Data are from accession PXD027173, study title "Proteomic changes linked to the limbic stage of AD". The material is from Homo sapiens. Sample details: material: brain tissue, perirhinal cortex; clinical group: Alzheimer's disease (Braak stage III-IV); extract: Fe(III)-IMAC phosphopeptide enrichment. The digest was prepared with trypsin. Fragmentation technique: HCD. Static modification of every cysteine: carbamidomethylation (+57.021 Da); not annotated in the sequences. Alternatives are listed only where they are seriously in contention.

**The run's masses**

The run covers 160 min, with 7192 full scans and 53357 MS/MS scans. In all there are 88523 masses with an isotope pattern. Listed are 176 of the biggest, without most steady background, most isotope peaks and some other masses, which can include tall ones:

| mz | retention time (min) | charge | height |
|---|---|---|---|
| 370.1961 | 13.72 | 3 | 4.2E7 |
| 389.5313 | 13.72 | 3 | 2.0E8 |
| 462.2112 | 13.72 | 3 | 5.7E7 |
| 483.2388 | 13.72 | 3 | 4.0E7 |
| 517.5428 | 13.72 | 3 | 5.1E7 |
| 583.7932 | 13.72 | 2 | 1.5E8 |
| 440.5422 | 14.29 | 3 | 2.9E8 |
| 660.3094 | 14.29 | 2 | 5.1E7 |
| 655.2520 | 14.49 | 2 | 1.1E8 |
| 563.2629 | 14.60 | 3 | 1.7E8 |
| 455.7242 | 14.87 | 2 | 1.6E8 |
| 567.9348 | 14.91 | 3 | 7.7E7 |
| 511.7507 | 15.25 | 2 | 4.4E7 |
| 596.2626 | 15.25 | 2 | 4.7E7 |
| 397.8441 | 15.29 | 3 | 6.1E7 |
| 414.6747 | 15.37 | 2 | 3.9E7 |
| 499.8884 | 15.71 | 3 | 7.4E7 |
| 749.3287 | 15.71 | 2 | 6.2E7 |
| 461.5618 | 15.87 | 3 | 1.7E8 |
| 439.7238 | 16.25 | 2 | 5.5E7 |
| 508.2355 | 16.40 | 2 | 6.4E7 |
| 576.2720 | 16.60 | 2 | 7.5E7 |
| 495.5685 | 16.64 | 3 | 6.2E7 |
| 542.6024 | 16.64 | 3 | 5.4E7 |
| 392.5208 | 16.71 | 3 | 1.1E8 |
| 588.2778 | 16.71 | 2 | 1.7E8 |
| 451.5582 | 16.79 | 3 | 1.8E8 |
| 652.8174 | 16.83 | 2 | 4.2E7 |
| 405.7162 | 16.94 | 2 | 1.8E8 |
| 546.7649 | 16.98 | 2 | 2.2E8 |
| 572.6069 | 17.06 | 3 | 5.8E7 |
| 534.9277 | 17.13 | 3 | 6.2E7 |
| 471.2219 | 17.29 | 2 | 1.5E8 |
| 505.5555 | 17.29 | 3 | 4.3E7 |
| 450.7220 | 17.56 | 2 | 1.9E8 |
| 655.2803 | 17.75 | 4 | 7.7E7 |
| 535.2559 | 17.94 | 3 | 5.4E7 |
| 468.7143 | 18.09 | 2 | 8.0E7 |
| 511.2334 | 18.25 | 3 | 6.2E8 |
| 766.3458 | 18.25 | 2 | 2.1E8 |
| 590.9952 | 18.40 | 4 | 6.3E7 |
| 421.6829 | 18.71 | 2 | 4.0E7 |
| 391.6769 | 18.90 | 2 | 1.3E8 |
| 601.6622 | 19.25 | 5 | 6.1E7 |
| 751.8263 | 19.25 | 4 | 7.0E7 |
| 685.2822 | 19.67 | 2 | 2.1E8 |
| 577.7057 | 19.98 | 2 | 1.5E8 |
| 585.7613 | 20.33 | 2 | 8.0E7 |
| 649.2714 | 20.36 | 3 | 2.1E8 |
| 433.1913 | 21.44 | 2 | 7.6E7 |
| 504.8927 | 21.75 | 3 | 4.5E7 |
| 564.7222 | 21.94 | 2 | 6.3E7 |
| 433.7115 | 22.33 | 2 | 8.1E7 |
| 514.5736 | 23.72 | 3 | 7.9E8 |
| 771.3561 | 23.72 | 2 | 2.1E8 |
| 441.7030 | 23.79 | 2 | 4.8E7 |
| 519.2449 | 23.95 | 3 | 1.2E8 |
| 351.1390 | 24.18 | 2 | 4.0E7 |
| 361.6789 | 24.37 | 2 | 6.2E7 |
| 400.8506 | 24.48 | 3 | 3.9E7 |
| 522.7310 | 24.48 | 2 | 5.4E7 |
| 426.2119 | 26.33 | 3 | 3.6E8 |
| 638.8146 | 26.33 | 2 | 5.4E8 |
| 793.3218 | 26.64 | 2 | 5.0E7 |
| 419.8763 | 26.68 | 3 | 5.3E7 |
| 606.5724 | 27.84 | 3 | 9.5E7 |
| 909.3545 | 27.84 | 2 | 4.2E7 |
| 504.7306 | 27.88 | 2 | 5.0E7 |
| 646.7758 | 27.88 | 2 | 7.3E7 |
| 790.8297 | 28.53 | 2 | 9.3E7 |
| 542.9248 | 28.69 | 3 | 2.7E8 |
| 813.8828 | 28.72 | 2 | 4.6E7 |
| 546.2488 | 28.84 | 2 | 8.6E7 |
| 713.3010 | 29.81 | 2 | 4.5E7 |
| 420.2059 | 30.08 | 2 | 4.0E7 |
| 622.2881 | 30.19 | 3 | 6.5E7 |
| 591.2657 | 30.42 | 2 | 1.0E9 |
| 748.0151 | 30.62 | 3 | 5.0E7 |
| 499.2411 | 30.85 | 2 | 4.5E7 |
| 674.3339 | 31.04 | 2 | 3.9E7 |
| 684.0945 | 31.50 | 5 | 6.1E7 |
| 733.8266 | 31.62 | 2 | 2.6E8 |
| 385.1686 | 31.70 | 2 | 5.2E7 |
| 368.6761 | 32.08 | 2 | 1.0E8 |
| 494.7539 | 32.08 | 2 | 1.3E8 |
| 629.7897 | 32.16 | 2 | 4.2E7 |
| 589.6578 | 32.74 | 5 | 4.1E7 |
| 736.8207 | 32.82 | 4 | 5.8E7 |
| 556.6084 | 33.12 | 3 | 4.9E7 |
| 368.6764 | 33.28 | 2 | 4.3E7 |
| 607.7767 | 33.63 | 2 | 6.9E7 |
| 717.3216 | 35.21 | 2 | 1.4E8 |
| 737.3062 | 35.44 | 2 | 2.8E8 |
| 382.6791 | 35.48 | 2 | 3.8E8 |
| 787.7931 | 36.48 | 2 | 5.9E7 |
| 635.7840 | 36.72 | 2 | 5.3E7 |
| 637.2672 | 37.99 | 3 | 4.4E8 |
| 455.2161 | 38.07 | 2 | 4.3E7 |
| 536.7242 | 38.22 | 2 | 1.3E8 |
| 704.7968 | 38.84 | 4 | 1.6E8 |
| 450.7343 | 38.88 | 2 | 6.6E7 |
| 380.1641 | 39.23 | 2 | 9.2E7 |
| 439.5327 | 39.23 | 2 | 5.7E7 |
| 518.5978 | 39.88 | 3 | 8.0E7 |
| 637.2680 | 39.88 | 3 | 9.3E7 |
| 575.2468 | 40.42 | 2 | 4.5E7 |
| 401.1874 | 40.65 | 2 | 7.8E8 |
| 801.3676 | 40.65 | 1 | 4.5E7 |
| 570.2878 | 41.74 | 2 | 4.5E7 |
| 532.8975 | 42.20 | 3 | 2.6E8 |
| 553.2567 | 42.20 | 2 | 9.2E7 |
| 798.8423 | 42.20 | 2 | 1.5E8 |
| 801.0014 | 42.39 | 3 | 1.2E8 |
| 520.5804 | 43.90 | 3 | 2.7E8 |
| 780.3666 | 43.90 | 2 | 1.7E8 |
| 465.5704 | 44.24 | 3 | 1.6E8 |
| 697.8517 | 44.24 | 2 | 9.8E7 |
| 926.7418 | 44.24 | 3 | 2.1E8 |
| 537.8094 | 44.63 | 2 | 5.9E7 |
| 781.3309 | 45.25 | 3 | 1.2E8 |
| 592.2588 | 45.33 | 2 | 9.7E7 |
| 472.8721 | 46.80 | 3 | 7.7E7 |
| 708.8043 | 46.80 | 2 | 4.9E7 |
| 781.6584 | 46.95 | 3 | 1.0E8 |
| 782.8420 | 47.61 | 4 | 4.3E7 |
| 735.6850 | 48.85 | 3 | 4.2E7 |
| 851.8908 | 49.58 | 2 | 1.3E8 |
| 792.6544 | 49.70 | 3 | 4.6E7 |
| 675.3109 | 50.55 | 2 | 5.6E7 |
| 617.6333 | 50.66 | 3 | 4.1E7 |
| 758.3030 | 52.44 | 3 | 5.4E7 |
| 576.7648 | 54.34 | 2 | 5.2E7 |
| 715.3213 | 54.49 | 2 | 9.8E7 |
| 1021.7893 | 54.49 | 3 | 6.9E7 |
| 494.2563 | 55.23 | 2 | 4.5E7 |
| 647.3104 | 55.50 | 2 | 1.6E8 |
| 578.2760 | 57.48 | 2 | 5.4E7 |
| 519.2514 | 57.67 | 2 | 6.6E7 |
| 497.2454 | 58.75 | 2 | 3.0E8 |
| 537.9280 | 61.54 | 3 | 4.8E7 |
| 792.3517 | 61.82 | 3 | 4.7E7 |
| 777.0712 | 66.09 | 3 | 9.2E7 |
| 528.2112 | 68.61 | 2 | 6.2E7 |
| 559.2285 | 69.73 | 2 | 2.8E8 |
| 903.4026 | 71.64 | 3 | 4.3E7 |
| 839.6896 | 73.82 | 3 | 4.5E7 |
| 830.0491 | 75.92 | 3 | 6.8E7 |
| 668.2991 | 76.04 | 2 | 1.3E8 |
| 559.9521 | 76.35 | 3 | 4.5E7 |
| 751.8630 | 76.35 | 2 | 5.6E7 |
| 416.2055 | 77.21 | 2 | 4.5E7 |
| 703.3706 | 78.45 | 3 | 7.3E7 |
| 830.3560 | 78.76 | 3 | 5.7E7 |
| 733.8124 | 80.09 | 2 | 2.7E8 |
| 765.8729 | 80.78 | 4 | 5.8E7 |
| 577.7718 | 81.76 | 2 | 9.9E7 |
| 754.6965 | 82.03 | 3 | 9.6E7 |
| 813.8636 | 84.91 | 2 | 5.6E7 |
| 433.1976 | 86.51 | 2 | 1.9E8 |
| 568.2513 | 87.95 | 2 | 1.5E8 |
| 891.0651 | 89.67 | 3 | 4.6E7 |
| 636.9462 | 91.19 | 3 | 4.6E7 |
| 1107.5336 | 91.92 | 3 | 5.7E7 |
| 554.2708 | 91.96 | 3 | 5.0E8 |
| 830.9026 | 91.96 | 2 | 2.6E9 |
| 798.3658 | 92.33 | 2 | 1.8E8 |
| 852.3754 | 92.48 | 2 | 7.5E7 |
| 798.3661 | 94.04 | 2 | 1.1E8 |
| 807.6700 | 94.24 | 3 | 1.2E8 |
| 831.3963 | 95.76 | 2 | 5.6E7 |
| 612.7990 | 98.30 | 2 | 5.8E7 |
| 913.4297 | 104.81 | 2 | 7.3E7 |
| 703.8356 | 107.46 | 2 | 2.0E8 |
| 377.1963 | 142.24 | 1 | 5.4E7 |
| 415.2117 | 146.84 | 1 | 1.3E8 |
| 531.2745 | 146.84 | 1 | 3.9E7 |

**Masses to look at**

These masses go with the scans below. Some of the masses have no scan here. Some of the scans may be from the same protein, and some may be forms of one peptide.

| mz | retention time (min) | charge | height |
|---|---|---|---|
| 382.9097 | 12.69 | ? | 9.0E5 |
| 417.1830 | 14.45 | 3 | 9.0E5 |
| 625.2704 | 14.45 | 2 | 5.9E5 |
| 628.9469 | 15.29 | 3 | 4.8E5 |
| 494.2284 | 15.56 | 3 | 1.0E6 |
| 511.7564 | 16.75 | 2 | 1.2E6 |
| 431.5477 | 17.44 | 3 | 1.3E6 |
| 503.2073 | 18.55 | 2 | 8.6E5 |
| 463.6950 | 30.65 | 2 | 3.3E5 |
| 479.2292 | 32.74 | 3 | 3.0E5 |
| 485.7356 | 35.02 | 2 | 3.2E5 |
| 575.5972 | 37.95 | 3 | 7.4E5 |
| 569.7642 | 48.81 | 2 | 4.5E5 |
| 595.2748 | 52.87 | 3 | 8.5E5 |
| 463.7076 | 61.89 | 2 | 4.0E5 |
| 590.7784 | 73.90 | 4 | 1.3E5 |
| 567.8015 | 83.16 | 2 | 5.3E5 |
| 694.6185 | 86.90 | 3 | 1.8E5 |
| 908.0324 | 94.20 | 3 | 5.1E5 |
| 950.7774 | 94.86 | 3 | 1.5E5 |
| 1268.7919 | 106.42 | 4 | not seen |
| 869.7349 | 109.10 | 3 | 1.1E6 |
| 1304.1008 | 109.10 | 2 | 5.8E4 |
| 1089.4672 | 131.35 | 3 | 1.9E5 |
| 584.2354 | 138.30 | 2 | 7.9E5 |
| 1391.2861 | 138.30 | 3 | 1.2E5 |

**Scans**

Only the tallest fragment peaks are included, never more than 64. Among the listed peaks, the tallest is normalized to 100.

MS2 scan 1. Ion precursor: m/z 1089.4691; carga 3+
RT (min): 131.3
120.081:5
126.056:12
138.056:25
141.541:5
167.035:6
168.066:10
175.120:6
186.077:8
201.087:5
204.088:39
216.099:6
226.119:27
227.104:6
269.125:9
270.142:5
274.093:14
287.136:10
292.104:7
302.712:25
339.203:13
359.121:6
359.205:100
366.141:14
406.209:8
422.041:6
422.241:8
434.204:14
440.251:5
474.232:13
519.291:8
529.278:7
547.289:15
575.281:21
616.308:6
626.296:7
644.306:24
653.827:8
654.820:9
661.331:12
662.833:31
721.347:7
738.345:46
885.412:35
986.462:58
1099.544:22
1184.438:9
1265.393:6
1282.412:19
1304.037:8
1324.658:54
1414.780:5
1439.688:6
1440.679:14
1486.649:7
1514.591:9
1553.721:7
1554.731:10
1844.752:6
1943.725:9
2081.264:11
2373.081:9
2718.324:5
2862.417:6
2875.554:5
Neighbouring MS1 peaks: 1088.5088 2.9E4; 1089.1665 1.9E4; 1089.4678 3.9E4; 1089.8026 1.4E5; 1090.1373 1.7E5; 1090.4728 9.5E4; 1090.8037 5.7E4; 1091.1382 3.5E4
Peaks accounted for:
mz,ion
359.205,y3+
986.462,y8+
1324.658,y11+
738.345,y6+
885.412,y7+
662.833,y11++
226.119,internal PQ
644.306,b7-NH3+
1099.544,y9+
575.281,y5+
547.289,b6+
434.204,b5+
339.203,internal PQL
474.232,y4+
661.331,b7+
1554.731,y13+ 13C
287.136,b4+
269.125,b4-H2O+
406.209,a5+
519.291,a6+
653.827,y11-H2O++
529.278,b6-H2O+
1553.721,y13+
1486.649,b16-H3PO4+
216.099,b3+
175.120,y1+
359.121,internal END
1439.688,y12+
1844.752,b19-H3PO4+
227.104,internal PE
440.251,internal PQLT
120.081,imm(F)
201.087,internal EA
Assignment: AGSAFLNPEGDS(+79.97)GTEAENDPQLTFYTDPSR, probability 0.70 / AGSAFLNPEGDSGT(+79.97)EAENDPQLTFYTDPSR, probability 0.30
Same sequence; the site is what is uncertain.
Source protein: Astrotactin-1 (ASTN1, O14525)

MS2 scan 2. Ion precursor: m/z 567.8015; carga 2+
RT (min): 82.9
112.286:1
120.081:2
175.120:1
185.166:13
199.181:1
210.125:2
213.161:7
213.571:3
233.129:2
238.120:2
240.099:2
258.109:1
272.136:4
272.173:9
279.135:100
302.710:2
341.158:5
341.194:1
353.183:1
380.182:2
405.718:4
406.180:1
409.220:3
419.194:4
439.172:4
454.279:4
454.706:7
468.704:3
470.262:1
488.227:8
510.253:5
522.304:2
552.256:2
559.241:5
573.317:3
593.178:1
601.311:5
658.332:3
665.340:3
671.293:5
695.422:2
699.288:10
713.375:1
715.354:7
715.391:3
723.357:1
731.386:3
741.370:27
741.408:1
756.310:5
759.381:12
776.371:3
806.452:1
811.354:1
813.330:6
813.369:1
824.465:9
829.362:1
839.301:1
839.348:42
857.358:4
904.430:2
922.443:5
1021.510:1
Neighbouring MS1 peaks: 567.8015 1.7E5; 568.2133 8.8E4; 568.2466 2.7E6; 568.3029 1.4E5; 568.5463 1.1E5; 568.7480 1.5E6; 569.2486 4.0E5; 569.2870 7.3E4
Peaks accounted for:
mz,ion
185.166,a2+
272.173,y2+
824.465,y7-H3PO4+
213.161,b2+
922.443,y7+
454.279,y4-H3PO4+
439.172,y3+
665.340,y5+
776.371,y6-NH3+
904.430,y7-H2O+
695.422,y6-H3PO4+
552.256,y4+
1021.510,y8+
175.120,y1+
470.262,b4+
341.194,y3-H3PO4+
Assignment: LVEQLLS(+79.97)PR, probability 0.99
Source protein: Isoform 2 of Septin-5 (SEPTIN5, Q99719-2)

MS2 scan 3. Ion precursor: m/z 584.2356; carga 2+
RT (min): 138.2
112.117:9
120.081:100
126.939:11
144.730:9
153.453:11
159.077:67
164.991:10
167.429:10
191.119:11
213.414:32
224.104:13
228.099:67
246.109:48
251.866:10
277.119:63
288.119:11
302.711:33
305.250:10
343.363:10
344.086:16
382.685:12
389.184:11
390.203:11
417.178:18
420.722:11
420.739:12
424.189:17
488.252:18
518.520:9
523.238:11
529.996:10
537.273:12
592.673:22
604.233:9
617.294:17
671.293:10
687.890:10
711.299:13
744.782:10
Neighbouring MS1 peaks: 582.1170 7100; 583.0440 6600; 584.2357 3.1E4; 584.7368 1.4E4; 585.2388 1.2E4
Peaks accounted for:
mz,ion
120.081,imm(F)
159.077,y2-H3PO4+
246.109,y3-H3PO4+
417.178,b4-H2O+
424.189,internal FEF
344.086,y3+
711.299,b6+
537.273,internal FEFL
288.119,b3+
390.203,internal EFL
604.233,y5+
Assignment: ESAFEFLSS(+79.97)A, probability 0.50 / ESAFEFLS(+79.97)SA, probability 0.20
Same sequence; the site is what is uncertain.
Source protein: Malate dehydrogenase, cytoplasmic (MDH1, P40925), if the peptide is right

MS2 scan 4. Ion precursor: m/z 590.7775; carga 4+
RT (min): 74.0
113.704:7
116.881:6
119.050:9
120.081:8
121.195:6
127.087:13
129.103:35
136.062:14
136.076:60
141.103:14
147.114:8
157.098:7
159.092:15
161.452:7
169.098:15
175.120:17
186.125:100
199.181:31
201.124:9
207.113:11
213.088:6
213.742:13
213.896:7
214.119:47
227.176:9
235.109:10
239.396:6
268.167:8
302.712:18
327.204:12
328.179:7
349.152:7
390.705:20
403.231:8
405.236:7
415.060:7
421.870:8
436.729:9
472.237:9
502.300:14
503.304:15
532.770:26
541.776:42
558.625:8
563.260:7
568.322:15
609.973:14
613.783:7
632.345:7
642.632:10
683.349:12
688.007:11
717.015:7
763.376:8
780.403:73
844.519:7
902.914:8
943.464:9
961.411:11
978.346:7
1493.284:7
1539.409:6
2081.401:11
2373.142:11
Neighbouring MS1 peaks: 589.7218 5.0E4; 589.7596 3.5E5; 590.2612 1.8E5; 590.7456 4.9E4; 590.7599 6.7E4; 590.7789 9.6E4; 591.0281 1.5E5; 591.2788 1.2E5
Peaks accounted for:
mz,ion
186.125,a2+
780.403,y7+
136.076,imm(Y)
214.119,b2+
129.103,y1-H2O+
199.181,internal II-CO
390.705,y7++
568.322,y5+
159.092,imm(W)
327.204,b3+
683.349,y6+
943.464,y8+
472.237,y8++
201.124,y2-NH3+
227.176,internal II
763.376,y7-NH3+
147.114,y1+
563.260,internal PDVNH
213.088,internal PD
Assignment: NVIIWGNHSS(+79.97)TQYPDVNHAK, probability 0.40 / NVIIWGNHS(+79.97)STQYPDVNHAK, probability 0.35 / NVIIWGNHSST(+79.97)QYPDVNHAK, probability 0.15
Same sequence; the site is what is uncertain.
Source protein: Malate dehydrogenase, cytoplasmic (MDH1, P40925)

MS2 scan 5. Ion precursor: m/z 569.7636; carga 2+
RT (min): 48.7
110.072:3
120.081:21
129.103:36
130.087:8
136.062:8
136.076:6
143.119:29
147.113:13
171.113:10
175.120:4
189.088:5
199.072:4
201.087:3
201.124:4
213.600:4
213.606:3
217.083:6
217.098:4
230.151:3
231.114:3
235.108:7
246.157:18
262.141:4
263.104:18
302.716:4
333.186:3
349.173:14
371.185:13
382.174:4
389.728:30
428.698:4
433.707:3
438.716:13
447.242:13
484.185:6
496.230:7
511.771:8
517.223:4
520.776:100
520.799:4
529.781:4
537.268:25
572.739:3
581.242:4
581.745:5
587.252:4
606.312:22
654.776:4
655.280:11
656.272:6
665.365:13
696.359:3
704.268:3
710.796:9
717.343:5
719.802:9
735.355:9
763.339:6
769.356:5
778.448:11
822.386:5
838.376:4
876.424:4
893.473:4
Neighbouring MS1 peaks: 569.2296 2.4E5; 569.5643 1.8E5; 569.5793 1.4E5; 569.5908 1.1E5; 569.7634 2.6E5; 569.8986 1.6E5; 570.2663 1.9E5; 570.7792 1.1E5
Peaks accounted for:
mz,ion
520.776,precursor-H3PO4++
129.103,y1-H2O+
389.728,y7-H3PO4++
537.268,y5-H3PO4+
120.081,imm(F)
263.104,b2+
147.113,y1+
447.242,y8-H3PO4++
438.716,y7++
665.365,y6-H3PO4+
778.448,y7-H3PO4+
130.087,y1-NH3+
496.230,y8++
235.108,a2+
136.076,imm(Y)
763.339,y6+
876.424,y7+
382.174,y6++
893.473,y8-H3PO4+
333.186,y6-H3PO4++
Assignment: FDLKGS(+79.97)TYK, probability 0.80 / FDLKGST(+79.97)YK, probability 0.15
Same sequence; the site is what is uncertain.
Source protein: Phosphatidylinositol 4-phosphate 5-kinase type-1 gamma (PIP5K1C, O60331)

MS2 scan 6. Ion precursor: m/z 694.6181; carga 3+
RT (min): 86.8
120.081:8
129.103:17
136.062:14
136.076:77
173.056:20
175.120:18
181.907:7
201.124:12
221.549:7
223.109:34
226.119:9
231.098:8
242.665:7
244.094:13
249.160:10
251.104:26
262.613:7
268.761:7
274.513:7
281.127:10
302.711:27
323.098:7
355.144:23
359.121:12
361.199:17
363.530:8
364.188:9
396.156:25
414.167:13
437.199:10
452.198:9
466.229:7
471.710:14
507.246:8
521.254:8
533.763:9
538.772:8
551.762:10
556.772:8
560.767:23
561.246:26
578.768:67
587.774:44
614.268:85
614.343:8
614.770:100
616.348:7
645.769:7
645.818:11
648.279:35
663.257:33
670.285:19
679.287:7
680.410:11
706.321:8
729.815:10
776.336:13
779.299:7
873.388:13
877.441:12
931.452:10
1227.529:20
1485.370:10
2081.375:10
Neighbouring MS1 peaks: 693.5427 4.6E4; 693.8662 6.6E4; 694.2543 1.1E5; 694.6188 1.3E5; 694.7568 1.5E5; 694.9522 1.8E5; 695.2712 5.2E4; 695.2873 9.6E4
Peaks accounted for:
mz,ion
614.770,y11-H3PO4++ 13C
614.268,y11-H3PO4++
136.076,imm(Y)
648.279,y5+
223.109,a2+
663.257,y11++
251.104,b2+
561.246,y4+
396.156,b3-H2O+
1227.529,y11-H3PO4+
175.120,y1+
471.710,y8-H3PO4++
776.336,y6+
873.388,y7+
414.167,b3+
437.199,y7++
281.127,y4++
364.188,internal SYL
507.246,internal YLTE
Assignment: YSYLTEPGMS(+79.97)PQSPCER, probability 0.99
Source protein: Isoform 2 of Ankyrin-3 (ANK3, Q12955-4) (or a close relative)

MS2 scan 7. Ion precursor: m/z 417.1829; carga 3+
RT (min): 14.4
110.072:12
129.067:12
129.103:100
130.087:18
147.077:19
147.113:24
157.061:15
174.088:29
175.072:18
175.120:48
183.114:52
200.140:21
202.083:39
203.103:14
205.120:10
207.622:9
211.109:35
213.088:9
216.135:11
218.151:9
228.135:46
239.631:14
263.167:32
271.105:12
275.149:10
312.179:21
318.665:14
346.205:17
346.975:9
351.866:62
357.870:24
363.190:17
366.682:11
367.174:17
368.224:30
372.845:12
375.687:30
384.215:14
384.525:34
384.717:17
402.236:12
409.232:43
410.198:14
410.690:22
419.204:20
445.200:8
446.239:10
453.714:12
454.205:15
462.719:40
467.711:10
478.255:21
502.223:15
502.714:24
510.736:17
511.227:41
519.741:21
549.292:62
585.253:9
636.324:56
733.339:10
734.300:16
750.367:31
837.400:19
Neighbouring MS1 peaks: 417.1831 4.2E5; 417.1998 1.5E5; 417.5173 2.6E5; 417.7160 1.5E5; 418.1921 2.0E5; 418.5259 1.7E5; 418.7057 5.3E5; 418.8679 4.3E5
Peaks accounted for:
mz,ion
549.292,y5-H3PO4+
636.324,y6-H3PO4+
175.120,y1+
228.135,b2+
409.232,y3+
462.719,y9-H3PO4++
202.083,internal NS
211.109,b2-NH3+
384.525,precursor-H3PO4+++
750.367,y7-H3PO4+
375.687,y7-H3PO4++
174.088,internal NS-CO
200.140,a2+
478.255,y4-H3PO4+
312.179,y2+
519.741,y10-H3PO4++
419.204,y8-H3PO4++
837.400,y8-H3PO4+
147.077,internal SS-CO
175.072,internal SS
734.300,y6+
157.061,internal SS-H2O
318.665,y6-H3PO4++
239.631,y4-H3PO4++
110.072,imm(H)
275.149,y5-H3PO4++
205.120,y3++
Assignment: LNSSNSAS(+79.97)PHR, probability 0.99
Source protein: E3 SUMO-protein ligase RanBP2 (RANBP2, P49792)

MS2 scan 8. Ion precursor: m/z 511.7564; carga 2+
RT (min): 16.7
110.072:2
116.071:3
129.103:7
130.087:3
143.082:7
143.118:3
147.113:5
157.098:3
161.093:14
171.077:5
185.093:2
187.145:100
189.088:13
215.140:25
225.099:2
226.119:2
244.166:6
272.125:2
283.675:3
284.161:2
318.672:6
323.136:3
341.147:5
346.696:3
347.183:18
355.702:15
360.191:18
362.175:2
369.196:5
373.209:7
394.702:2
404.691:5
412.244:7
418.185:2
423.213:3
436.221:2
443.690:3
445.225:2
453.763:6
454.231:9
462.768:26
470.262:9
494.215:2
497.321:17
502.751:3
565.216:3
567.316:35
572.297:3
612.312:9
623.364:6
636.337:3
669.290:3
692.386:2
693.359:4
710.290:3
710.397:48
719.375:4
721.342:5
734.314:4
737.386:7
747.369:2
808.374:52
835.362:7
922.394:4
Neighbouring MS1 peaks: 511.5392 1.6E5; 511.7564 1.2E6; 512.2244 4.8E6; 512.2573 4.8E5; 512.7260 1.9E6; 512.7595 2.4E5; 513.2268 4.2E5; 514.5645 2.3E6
Peaks accounted for:
mz,ion
187.145,a2+
808.374,y7+
710.397,y7-H3PO4+
462.768,precursor-H3PO4++
215.140,b2+
497.321,y4+
355.702,y7-H3PO4++
129.103,y1-H2O+
412.244,y8-H3PO4++
623.364,y6-H3PO4+
244.166,y2+
721.342,y6+
147.113,y1+
404.691,y7++
130.087,y1-NH3+
502.751,precursor-H2O++
283.675,y5-H3PO4++
284.161,b3-H2O+
Assignment: TLSGS(+79.97)PRPK, probability 0.99
Source protein: CDK5 and ABL1 enzyme substrate 1 (CABLES1, Q8TDN4)

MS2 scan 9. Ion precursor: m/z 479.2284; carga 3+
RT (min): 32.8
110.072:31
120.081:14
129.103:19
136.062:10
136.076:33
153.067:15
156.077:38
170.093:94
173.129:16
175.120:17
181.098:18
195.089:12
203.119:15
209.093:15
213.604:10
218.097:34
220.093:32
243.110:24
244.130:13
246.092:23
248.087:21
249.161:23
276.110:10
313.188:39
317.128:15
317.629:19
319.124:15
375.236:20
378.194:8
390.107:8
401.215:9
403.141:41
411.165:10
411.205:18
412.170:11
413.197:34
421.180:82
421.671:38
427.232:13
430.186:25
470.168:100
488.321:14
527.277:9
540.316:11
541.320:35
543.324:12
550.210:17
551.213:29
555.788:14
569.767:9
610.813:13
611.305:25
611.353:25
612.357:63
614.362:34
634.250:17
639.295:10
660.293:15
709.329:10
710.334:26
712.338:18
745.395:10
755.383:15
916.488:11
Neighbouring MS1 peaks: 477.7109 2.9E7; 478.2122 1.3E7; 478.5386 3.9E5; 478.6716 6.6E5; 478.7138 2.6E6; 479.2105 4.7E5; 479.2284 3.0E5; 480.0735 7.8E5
Peaks accounted for:
mz,ion
110.072,imm(H)
375.236,y3+
175.120,y1+
660.293,y12-NH3++
488.321,y4+
555.788,y11-H3PO4++
916.488,y9-H3PO4+
527.277,y10-H3PO4++
Assignment: VQGHNSS(+79.97)GTLSIR, probability 0.40 / VQGHNS(+79.97)SGTLSIR, probability 0.30 / VQGHNSSGT(+79.97)LSIR, probability 0.20
Same sequence; the site is what is uncertain.
Source protein: Astrotactin-1 (ASTN1, O14525)

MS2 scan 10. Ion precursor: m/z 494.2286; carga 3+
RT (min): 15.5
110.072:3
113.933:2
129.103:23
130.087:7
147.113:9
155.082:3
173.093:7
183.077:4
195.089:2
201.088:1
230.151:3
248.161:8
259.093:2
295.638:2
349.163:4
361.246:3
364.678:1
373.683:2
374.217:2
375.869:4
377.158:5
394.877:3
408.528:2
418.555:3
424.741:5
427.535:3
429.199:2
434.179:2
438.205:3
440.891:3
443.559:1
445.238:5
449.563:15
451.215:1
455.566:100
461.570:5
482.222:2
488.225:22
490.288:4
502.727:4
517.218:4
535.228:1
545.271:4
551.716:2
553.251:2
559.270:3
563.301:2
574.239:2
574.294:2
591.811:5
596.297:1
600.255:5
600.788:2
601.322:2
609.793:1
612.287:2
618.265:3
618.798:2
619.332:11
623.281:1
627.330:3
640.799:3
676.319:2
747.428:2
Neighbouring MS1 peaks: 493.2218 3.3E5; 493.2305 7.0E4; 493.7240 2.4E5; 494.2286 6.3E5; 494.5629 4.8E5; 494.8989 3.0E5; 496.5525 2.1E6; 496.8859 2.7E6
Peaks accounted for:
mz,ion
129.103,y1-H2O+
488.225,precursor-H2O+++
619.332,y5+
147.113,y1+
248.161,y2+
173.093,a2+
130.087,y1-NH3+
591.811,y11-H3PO4++
424.741,y7++
461.570,precursor-H3PO4+++
377.158,b4-H2O+
490.288,y4+
183.077,b2-H2O+
640.799,y11++
110.072,imm(H)
627.330,y12-H3PO4++
361.246,y3+
230.151,y2-H2O+
427.535,y11+++
374.217,y6++
747.428,y6+
618.798,b12-H3PO4++
676.319,y12++
601.322,y5-H2O+
563.301,y10-H3PO4++
612.287,y10++
434.179,b5-H2O+
551.716,b10-H2O++
408.528,y10+++
201.088,b2+
451.215,y12+++
535.228,b6-H3PO4+
Assignment: EAGHGT(+79.97)TKEEITK, probability 0.90 / EAGHGTT(+79.97)KEEITK, probability 0.10
Same sequence; the site is what is uncertain.
Source protein: Plasma membrane calcium-transporting ATPase 4 (ATP2B4, P23634)

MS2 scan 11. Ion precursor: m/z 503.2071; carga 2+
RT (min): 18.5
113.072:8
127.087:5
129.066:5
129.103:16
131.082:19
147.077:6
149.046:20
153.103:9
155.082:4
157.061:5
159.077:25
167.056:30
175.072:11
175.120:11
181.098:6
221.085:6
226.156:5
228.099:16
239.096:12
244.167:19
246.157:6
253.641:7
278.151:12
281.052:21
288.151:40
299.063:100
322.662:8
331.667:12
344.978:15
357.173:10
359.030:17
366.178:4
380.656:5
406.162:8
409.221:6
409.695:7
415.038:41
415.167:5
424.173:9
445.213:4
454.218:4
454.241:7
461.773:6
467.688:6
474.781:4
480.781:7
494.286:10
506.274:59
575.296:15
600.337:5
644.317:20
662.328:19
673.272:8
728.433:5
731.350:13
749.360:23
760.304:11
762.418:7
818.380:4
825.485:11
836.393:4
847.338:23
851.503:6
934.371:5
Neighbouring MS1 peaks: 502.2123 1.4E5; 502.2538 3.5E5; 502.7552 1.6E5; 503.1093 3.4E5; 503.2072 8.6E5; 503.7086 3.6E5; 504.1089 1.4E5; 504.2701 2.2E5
Peaks accounted for:
mz,ion
506.274,y4+
288.151,y5-H3PO4++
159.077,b2+
847.338,y7+
749.360,y7-H3PO4+
131.082,a2+
662.328,y6-H3PO4+
228.099,b3-H2O+
575.296,y5-H3PO4+
331.667,y6-H3PO4++
175.120,y1+
760.304,y6+
424.173,y7++
673.272,y5+
253.641,y4++
467.688,y8++
246.157,y2+
409.221,y3+
380.656,y6++
934.371,y8+
415.167,y7-H2O++
836.393,y8-H3PO4+
454.218,precursor-H3PO4++
Assignment: ASSSS(+79.97)PYAR, probability 0.99
Source protein: Voltage-dependent calcium channel gamma-4 subunit (CACNG4, Q9UBN1)

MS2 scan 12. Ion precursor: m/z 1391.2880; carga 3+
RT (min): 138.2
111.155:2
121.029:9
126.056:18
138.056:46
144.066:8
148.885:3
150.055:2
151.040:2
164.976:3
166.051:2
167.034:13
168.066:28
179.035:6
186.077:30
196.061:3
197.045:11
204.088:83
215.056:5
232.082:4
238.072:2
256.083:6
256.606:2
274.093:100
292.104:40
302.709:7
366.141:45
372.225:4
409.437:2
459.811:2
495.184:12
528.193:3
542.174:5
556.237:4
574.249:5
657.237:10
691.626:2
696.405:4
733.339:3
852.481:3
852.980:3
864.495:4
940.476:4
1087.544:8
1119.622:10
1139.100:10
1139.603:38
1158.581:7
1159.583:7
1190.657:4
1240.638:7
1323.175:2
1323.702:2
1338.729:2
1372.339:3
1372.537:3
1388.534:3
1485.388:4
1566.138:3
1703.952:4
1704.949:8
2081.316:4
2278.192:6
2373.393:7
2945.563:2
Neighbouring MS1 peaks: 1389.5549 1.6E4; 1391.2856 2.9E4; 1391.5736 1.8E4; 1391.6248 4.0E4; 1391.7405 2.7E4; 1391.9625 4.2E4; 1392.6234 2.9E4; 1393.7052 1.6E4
Peaks accounted for: no ion series assigned
Assignment: no peptide assigned

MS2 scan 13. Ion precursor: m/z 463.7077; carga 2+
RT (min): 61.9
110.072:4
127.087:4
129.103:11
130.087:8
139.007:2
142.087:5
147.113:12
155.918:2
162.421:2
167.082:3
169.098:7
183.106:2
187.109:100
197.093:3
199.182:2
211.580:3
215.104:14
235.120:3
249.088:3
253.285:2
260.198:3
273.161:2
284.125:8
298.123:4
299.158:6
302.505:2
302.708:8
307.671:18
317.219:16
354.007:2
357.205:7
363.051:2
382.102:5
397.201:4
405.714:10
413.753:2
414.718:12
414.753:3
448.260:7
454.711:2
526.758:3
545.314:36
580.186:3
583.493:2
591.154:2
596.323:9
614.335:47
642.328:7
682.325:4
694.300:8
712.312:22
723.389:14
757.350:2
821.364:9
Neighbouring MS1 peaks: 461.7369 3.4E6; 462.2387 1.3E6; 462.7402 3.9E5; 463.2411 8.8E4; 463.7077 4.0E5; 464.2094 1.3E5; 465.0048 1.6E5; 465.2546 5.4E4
Peaks accounted for:
mz,ion
187.109,a2+
614.335,y6-H3PO4+
545.314,y5+
712.312,y6+
307.671,y6-H3PO4++
317.219,y3+
215.104,b2+
414.718,precursor-H3PO4++
147.113,y1+
129.103,y1-H2O+
694.300,y6-H2O+
284.125,b3-H3PO4+
130.087,y1-NH3+
357.205,y7-H3PO4++
448.260,y4+
382.102,b3+
682.325,b7-H3PO4+
197.093,b2-H2O+
260.198,y2+
273.161,y5++
Assignment: DVS(+79.97)PMGLK, probability 0.99
Source protein: Voltage-dependent calcium channel gamma-4 subunit (CACNG4, Q9UBN1)

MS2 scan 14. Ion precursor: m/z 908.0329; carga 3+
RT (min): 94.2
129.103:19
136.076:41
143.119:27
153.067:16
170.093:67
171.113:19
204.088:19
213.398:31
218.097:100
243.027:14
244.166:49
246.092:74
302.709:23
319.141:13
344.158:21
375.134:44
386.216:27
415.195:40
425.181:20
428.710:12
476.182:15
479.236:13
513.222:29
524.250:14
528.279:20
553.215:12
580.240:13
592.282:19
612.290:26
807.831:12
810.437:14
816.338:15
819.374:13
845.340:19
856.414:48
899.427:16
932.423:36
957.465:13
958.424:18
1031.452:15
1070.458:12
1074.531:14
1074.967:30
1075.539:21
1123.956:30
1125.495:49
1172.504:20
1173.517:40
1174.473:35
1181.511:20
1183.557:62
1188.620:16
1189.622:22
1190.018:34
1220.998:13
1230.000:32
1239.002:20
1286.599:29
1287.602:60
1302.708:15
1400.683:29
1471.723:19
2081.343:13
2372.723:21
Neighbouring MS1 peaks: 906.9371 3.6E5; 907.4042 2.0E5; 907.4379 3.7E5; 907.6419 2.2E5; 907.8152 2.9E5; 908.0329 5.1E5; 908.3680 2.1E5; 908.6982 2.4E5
Peaks accounted for:
mz,ion
218.097,a2+
246.092,b2+
1183.557,y10+
1125.495,y20-H3PO4++
856.414,y7+
375.134,b3+
932.423,y16++
1174.473,y20++
1190.018,y21-H3PO4++
1230.000,y21-H2O++
1074.967,y19-H3PO4++
1123.956,y19++
513.222,y4+
612.290,y5+
1239.002,y21++
592.282,y10++
1031.452,y18-H3PO4++
476.182,b4+
319.141,y2+
580.240,internal PESHE
819.374,y14++
957.465,y8+
479.236,y8++
428.710,y7++
Assignment: NMETSES(+79.97)PESHETPETPFVGHWN, probability 0.98
Source protein: BTB/POZ domain-containing protein 8 (BTBD8, Q5XKL5)

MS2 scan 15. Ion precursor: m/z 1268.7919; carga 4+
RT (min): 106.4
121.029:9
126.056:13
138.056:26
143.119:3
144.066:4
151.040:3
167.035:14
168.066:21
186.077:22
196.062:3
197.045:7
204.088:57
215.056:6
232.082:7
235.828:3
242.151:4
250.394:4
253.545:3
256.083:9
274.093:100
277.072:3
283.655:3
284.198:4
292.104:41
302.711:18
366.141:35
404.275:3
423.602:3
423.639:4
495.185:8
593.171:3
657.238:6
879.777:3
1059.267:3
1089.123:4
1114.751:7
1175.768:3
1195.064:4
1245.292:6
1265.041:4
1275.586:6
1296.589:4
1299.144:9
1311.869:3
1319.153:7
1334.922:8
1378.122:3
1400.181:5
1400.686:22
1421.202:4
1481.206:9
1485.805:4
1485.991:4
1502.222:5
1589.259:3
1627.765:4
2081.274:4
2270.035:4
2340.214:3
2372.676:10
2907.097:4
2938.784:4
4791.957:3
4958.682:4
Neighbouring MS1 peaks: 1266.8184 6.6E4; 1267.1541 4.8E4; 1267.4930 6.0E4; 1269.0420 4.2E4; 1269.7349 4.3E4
Peaks accounted for: no ion series assigned
Assignment: unidentified

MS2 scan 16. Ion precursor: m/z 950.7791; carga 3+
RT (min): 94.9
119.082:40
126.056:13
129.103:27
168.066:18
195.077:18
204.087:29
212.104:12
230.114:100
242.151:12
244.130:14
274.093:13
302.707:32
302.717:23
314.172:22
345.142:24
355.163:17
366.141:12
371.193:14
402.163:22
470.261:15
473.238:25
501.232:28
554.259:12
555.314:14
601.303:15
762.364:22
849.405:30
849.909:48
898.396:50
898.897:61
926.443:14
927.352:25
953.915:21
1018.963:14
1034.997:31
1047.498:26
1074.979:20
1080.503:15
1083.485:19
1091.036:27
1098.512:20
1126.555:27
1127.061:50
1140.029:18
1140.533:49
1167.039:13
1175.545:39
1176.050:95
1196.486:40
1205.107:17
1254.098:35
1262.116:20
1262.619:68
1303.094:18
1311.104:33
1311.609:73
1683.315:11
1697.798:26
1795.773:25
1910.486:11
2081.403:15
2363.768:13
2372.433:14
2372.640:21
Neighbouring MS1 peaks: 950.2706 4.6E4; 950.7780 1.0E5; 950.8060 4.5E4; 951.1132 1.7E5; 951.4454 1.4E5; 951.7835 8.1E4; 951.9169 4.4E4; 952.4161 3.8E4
Peaks accounted for:
mz,ion
230.114,b2+
1176.050,y20++ 13C
1311.609,y23++ 13C
898.897,y15++ 13C
1127.061,y20-H3PO4++ 13C
898.396,y15++
849.909,y15-H3PO4++ 13C
1175.545,y20++
1311.104,y23++
849.405,y15-H3PO4++
501.232,b5+
129.103,y1-H2O+
1091.036,y19-H3PO4++
1126.555,y20-H3PO4++
1697.798,y15-H3PO4+
1047.498,y9+
473.238,a5+
1795.773,y15+
345.142,b3+
314.172,internal ALE
402.163,b4+
762.364,y6+
953.915,y16-NH3++
1074.979,y18-NH3++
1262.116,y23-H3PO4++
1083.485,y18++
1140.029,y19++
244.130,y2-H2O+
1018.963,y17++
371.193,internal EIQ
1167.039,y20-NH3++
212.104,b2-H2O+
554.259,b6-H2O+
Assignment: TQDGVALEIQPLNS(+79.97)QEGIDNEEKDK, probability 0.90
Source protein: Plasma membrane calcium-transporting ATPase 4 (ATP2B4, P23634)

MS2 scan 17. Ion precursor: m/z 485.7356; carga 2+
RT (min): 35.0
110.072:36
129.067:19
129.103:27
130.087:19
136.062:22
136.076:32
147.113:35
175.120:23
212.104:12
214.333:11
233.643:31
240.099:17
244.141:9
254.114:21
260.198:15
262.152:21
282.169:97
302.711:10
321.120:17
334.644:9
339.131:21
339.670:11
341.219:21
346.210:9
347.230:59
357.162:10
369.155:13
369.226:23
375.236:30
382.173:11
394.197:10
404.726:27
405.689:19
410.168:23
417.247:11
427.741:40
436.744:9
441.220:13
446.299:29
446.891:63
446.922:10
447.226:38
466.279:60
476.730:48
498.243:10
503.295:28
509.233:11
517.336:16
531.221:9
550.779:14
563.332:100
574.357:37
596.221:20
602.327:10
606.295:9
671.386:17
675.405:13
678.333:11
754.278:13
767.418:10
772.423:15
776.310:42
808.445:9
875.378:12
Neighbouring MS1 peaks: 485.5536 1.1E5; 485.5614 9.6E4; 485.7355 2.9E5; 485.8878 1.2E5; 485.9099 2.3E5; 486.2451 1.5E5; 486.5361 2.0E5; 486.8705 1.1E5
Peaks accounted for:
mz,ion
347.230,y3+
476.730,precursor-H2O++
574.357,y6+
147.113,y1+
446.299,y4+
129.103,y1-H2O+
130.087,y1-NH3+
517.336,y5+
260.198,y2+
675.405,y7+
436.744,precursor-H3PO4++
Assignment: QS(+79.97)TGAVSLK, probability 0.99
Source protein: CDK5 and ABL1 enzyme substrate 1 (CABLES1, Q8TDN4)

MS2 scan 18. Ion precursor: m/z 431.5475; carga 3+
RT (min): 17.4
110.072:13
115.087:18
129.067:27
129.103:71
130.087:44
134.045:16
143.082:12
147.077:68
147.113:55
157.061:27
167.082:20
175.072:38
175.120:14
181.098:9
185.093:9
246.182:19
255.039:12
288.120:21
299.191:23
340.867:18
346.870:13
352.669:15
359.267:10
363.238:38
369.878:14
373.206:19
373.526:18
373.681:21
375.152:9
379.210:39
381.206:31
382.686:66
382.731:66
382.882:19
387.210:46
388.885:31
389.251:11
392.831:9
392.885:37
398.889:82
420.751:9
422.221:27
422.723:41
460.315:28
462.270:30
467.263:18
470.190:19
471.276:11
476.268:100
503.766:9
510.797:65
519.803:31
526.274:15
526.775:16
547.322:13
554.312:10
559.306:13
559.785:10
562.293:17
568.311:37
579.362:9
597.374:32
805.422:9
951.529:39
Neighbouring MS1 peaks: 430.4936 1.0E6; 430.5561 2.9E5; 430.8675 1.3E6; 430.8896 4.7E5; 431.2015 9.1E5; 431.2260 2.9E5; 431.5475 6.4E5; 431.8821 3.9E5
Peaks accounted for:
mz,ion
398.889,precursor-H3PO4+++
129.103,y1-H2O+
147.077,a2+
510.797,y9-H3PO4++
147.113,y1+
130.087,y1-NH3+
175.072,b2+
363.238,y6++
597.374,y5+
462.270,y8-H3PO4++
460.315,y4+
157.061,b2-H2O+
299.191,y5++
246.182,y2+
470.190,b5-H3PO4+
373.526,y9+++
110.072,imm(H)
559.785,y9++
359.267,y3+
554.312,y10-H3PO4++
579.362,y5-H2O+
420.751,y7++
Assignment: SSPT(+79.97)DKHTLVK, probability 0.75 / SS(+79.97)PTDKHTLVK, probability 0.20
Same sequence; the site is what is uncertain.
Source protein: Plasma membrane calcium-transporting ATPase 4 (ATP2B4, P23634) (or a close relative)

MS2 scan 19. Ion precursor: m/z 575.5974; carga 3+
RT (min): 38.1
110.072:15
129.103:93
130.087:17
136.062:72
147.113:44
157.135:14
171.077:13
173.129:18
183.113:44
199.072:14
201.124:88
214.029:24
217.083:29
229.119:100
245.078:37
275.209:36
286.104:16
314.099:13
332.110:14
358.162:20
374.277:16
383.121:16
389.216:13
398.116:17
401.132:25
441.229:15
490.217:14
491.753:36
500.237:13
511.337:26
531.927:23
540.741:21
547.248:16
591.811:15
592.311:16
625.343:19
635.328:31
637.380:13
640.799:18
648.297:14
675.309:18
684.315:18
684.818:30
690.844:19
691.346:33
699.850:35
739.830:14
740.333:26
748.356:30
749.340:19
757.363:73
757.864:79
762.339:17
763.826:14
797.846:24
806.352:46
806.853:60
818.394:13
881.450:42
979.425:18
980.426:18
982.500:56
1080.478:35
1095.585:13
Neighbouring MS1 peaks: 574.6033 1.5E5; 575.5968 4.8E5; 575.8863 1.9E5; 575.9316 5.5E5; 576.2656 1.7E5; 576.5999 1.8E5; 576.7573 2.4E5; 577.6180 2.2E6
Peaks accounted for:
mz,ion
229.119,b2+
129.103,y1-H2O+
201.124,a2+
757.864,y14-H3PO4++ 13C
757.363,y14-H3PO4++
806.853,y14++ 13C
982.500,y9-H3PO4+
806.352,y14++
147.113,y1+
881.450,y8-H3PO4+
245.078,internal DE
491.753,y9-H3PO4++
275.209,y2+
1080.478,y9+
699.850,y13-H3PO4++
635.328,y12-H3PO4++
217.083,internal ES
511.337,y4+
797.846,y14-NH3++
540.741,y9++
358.162,b3+
640.799,y11++
675.309,y12-H2O++
980.426,y8+ 13C
684.315,y12++
979.425,y8+
130.087,y1-NH3+
592.311,y11-H3PO4++ 13C
374.277,y3+
591.811,y11-H3PO4++
441.229,y8-H3PO4++
110.072,imm(H)
199.072,internal ES-H2O
332.110,internal DES
739.830,y13-H2O++
490.217,y8++
1095.585,y10-H3PO4+
314.099,internal DES-H2O
Assignment: IDESSLTGES(+79.97)DHVKK, probability 0.99
Source protein: Plasma membrane calcium-transporting ATPase 4 (ATP2B4, P23634) (or a close relative)

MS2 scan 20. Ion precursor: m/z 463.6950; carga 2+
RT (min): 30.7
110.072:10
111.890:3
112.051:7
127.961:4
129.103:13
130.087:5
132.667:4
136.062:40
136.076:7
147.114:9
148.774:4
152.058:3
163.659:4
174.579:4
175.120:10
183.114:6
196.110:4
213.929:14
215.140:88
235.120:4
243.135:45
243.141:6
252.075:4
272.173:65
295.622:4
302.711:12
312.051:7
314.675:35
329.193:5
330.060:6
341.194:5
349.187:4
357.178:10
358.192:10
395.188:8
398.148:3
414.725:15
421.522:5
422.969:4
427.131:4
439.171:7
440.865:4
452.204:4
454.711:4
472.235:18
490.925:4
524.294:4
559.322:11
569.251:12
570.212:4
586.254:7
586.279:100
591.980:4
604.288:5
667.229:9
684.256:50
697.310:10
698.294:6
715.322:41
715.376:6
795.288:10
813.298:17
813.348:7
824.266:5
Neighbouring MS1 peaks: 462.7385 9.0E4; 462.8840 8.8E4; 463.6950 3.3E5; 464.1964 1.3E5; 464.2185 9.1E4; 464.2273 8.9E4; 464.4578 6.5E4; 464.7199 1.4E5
Peaks accounted for:
mz,ion
586.279,y5-H3PO4+
215.140,a2+
272.173,y2+
684.256,y5+
243.135,b2+
715.322,y6-H3PO4+
472.235,y4-H3PO4+
813.298,y6+
357.178,b3+
795.288,y6-H2O+
175.120,y1+
667.229,y5-NH3+
439.171,y3+
341.194,y3-H3PO4+
570.212,y4+
398.148,y6-H2O++
Assignment: LENMS(+79.97)PR, probability 0.99
Source protein: BTB/POZ domain-containing protein 8 (BTBD8, Q5XKL5)

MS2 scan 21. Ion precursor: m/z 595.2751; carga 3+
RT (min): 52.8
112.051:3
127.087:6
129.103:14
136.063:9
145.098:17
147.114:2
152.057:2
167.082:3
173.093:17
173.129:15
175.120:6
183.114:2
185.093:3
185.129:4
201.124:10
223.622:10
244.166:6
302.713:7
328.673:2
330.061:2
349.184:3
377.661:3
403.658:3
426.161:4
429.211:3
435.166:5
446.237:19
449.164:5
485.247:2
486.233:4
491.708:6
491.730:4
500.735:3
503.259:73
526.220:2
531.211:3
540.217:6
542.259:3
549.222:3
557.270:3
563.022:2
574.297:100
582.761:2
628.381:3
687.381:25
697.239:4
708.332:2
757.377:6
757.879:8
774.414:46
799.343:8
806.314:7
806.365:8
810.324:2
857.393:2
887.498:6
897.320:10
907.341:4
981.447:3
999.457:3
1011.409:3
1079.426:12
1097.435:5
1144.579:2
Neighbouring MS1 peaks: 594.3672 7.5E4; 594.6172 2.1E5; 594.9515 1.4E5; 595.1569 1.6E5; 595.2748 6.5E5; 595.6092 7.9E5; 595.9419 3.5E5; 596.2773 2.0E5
Peaks accounted for:
mz,ion
574.297,y6+
503.259,y5+
774.414,y8+
687.381,y7+
446.237,y4+
145.098,a2+
173.093,b2+
173.129,internal LS-CO
1079.426,b10-H2O+
897.320,b8+
201.124,internal LS
223.622,y4++
799.343,b8-H3PO4+
806.365,y15++
887.498,y9+
175.120,y1+
540.217,b10-H2O++
449.164,b8++
1097.435,b10+
486.233,y5-NH3+
185.129,internal IA
349.184,y3+
557.270,y6-NH3+
549.222,b10++
185.093,internal PS
167.082,internal PS-H2O
542.259,b6-H3PO4+
999.457,b10-H3PO4+
429.211,y4-NH3+
1144.579,y11+
485.247,y5-H2O+
183.114,internal LS-H2O
Assignment: ATGKDS(+79.97)PCLSIAGPSSR, probability 0.99
Source protein: BTB/POZ domain-containing protein 8 (BTBD8, Q5XKL5)

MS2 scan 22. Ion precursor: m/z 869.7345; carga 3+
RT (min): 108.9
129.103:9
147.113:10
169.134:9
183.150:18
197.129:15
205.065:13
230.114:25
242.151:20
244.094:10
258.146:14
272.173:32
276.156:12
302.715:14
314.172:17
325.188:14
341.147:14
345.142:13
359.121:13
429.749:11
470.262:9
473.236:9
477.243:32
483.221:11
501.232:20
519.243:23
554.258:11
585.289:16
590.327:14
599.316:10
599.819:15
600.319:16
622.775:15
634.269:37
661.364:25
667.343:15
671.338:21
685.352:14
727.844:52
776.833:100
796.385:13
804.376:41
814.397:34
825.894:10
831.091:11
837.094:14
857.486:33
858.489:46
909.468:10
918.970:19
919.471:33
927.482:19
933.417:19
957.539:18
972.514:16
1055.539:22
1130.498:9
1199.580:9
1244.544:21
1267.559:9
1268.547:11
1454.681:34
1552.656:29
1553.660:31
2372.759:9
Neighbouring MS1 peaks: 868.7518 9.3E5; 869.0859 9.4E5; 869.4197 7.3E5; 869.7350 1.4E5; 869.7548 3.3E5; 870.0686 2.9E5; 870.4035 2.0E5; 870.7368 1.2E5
Relative to scan 16, the neutral mass is about 243.13 Da lighter. The peaks in common include that scan's b2+, b3+ and b5+. Moved by the same mass, divided by the ion's charge: that scan's y6+ to 519.243 (y4+ here), y9+ to 804.376 (y7+ here), y15+ to 1552.656 (y13+ here), y15++ to 776.833 (y13++ here).
Peaks accounted for:
mz,ion
776.833,y13++
727.844,y13-H3PO4++
804.376,y7+
634.269,y5+
1454.681,y13-H3PO4+
814.397,b8+
1553.660,y13+ 13C
1552.656,y13+
230.114,b2+
519.243,y4+
1055.539,b10+
1244.544,y11-H3PO4+
242.151,internal IQ
501.232,b5+
933.417,y8+
927.482,b9+
314.172,internal ALE
667.343,b7-H2O+
622.775,y11-H3PO4++
258.146,y2-H2O+
325.188,internal PLN
685.352,b7+
359.121,internal DNE
796.385,b8-H2O+
345.142,b3+
276.156,y2+
554.258,b6-H2O+
483.221,b5-H2O+
244.094,internal QD
909.468,b9-H2O+
147.113,y1+
129.103,y1-H2O+
1130.498,y10-H3PO4+
473.236,a5+
Assignment: TQDGVALEIQPLNS(+79.97)QEGIDNEEK, probability 0.99
Source protein: Plasma membrane calcium-transporting ATPase 4 (ATP2B4, P23634)

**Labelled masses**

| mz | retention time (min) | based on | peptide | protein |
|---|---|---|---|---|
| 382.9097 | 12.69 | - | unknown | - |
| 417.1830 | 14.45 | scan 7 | LNSSNSAS(+79.97)PHR | RANBP2 |
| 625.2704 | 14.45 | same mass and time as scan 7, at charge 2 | LNSSNSAS(+79.97)PHR | RANBP2 |
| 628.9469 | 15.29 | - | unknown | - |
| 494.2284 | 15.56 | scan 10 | EAGHGT(+79.97)TKEEITK (site uncertain) | ATP2B4 |
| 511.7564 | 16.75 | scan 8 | TLSGS(+79.97)PRPK | CABLES1 |
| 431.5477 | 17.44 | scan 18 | SSPT(+79.97)DKHTLVK (site uncertain) | ATP2B4 (or a close relative) |
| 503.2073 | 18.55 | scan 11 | ASSSS(+79.97)PYAR | CACNG4 |
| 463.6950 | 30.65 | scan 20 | LENMS(+79.97)PR | BTBD8 |
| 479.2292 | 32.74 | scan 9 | VQGHNSS(+79.97)GTLSIR (site uncertain) | ASTN1 |
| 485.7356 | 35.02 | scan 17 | QS(+79.97)TGAVSLK | CABLES1 |
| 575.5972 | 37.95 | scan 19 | IDESSLTGES(+79.97)DHVKK | ATP2B4 (or a close relative) |
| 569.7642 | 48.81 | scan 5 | FDLKGS(+79.97)TYK (site uncertain) | PIP5K1C |
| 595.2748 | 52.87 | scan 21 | ATGKDS(+79.97)PCLSIAGPSSR | BTBD8 |
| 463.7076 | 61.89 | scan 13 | DVS(+79.97)PMGLK | CACNG4 |
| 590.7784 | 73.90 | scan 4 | NVIIWGNHSS(+79.97)TQYPDVNHAK (site uncertain) | MDH1 |
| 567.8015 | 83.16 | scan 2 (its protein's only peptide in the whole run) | LVEQLLS(+79.97)PR | SEPTIN5 (rests on one peptide) |
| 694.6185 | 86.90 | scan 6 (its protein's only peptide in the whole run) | YSYLTEPGMS(+79.97)PQSPCER | ANK3 (or a close relative) (rests on one peptide) |
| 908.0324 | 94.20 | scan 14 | NMETSES(+79.97)PESHETPETPFVGHWN | BTBD8 |
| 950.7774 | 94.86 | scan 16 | TQDGVALEIQPLNS(+79.97)QEGIDNEEKDK | ATP2B4 |
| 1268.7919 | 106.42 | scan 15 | unknown | - |
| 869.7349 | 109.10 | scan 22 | TQDGVALEIQPLNS(+79.97)QEGIDNEEK | ATP2B4 |
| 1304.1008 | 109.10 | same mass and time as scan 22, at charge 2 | TQDGVALEIQPLNS(+79.97)QEGIDNEEK | ATP2B4 |
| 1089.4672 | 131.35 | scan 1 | AGSAFLNPEGDS(+79.97)GTEAENDPQLTFYTDPSR (site uncertain) | ASTN1 |
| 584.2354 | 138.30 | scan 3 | ESAFEFLSS(+79.97)A (uncertain) | MDH1, if the peptide is right |
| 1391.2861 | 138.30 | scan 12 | unknown | - |

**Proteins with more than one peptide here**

- Scans 1 and 9: 2 peptides of Astrotactin-1 (ASTN1, O14525). These scans cover residues 222-234 and 338-367 of its 1302 residues.
- Scans 8 and 17: 2 peptides of CDK5 and ABL1 enzyme substrate 1 (CABLES1, Q8TDN4). These scans cover residues 309-317 and 372-380 of its 633 residues.
- Scans 10, 16, 18, 19 and 22: 5 peptides of Plasma membrane calcium-transporting ATPase 4 (ATP2B4, P23634). These scans cover residues 234-248, 315-339, 756-766 and 1059-1071 of its 1241 residues. 2 of the peptides could also come from a close relative.
- Scans 11 and 13: 2 peptides of Voltage-dependent calcium channel gamma-4 subunit (CACNG4, Q9UBN1). These scans cover residues 224-232 and 257-264 of its 327 residues.
- Scans 14, 20 and 21: 3 peptides of BTB/POZ domain-containing protein 8 (BTBD8, Q5XKL5). These scans cover residues 650-656, 712-728 and 1214-1236 of its 1792 residues.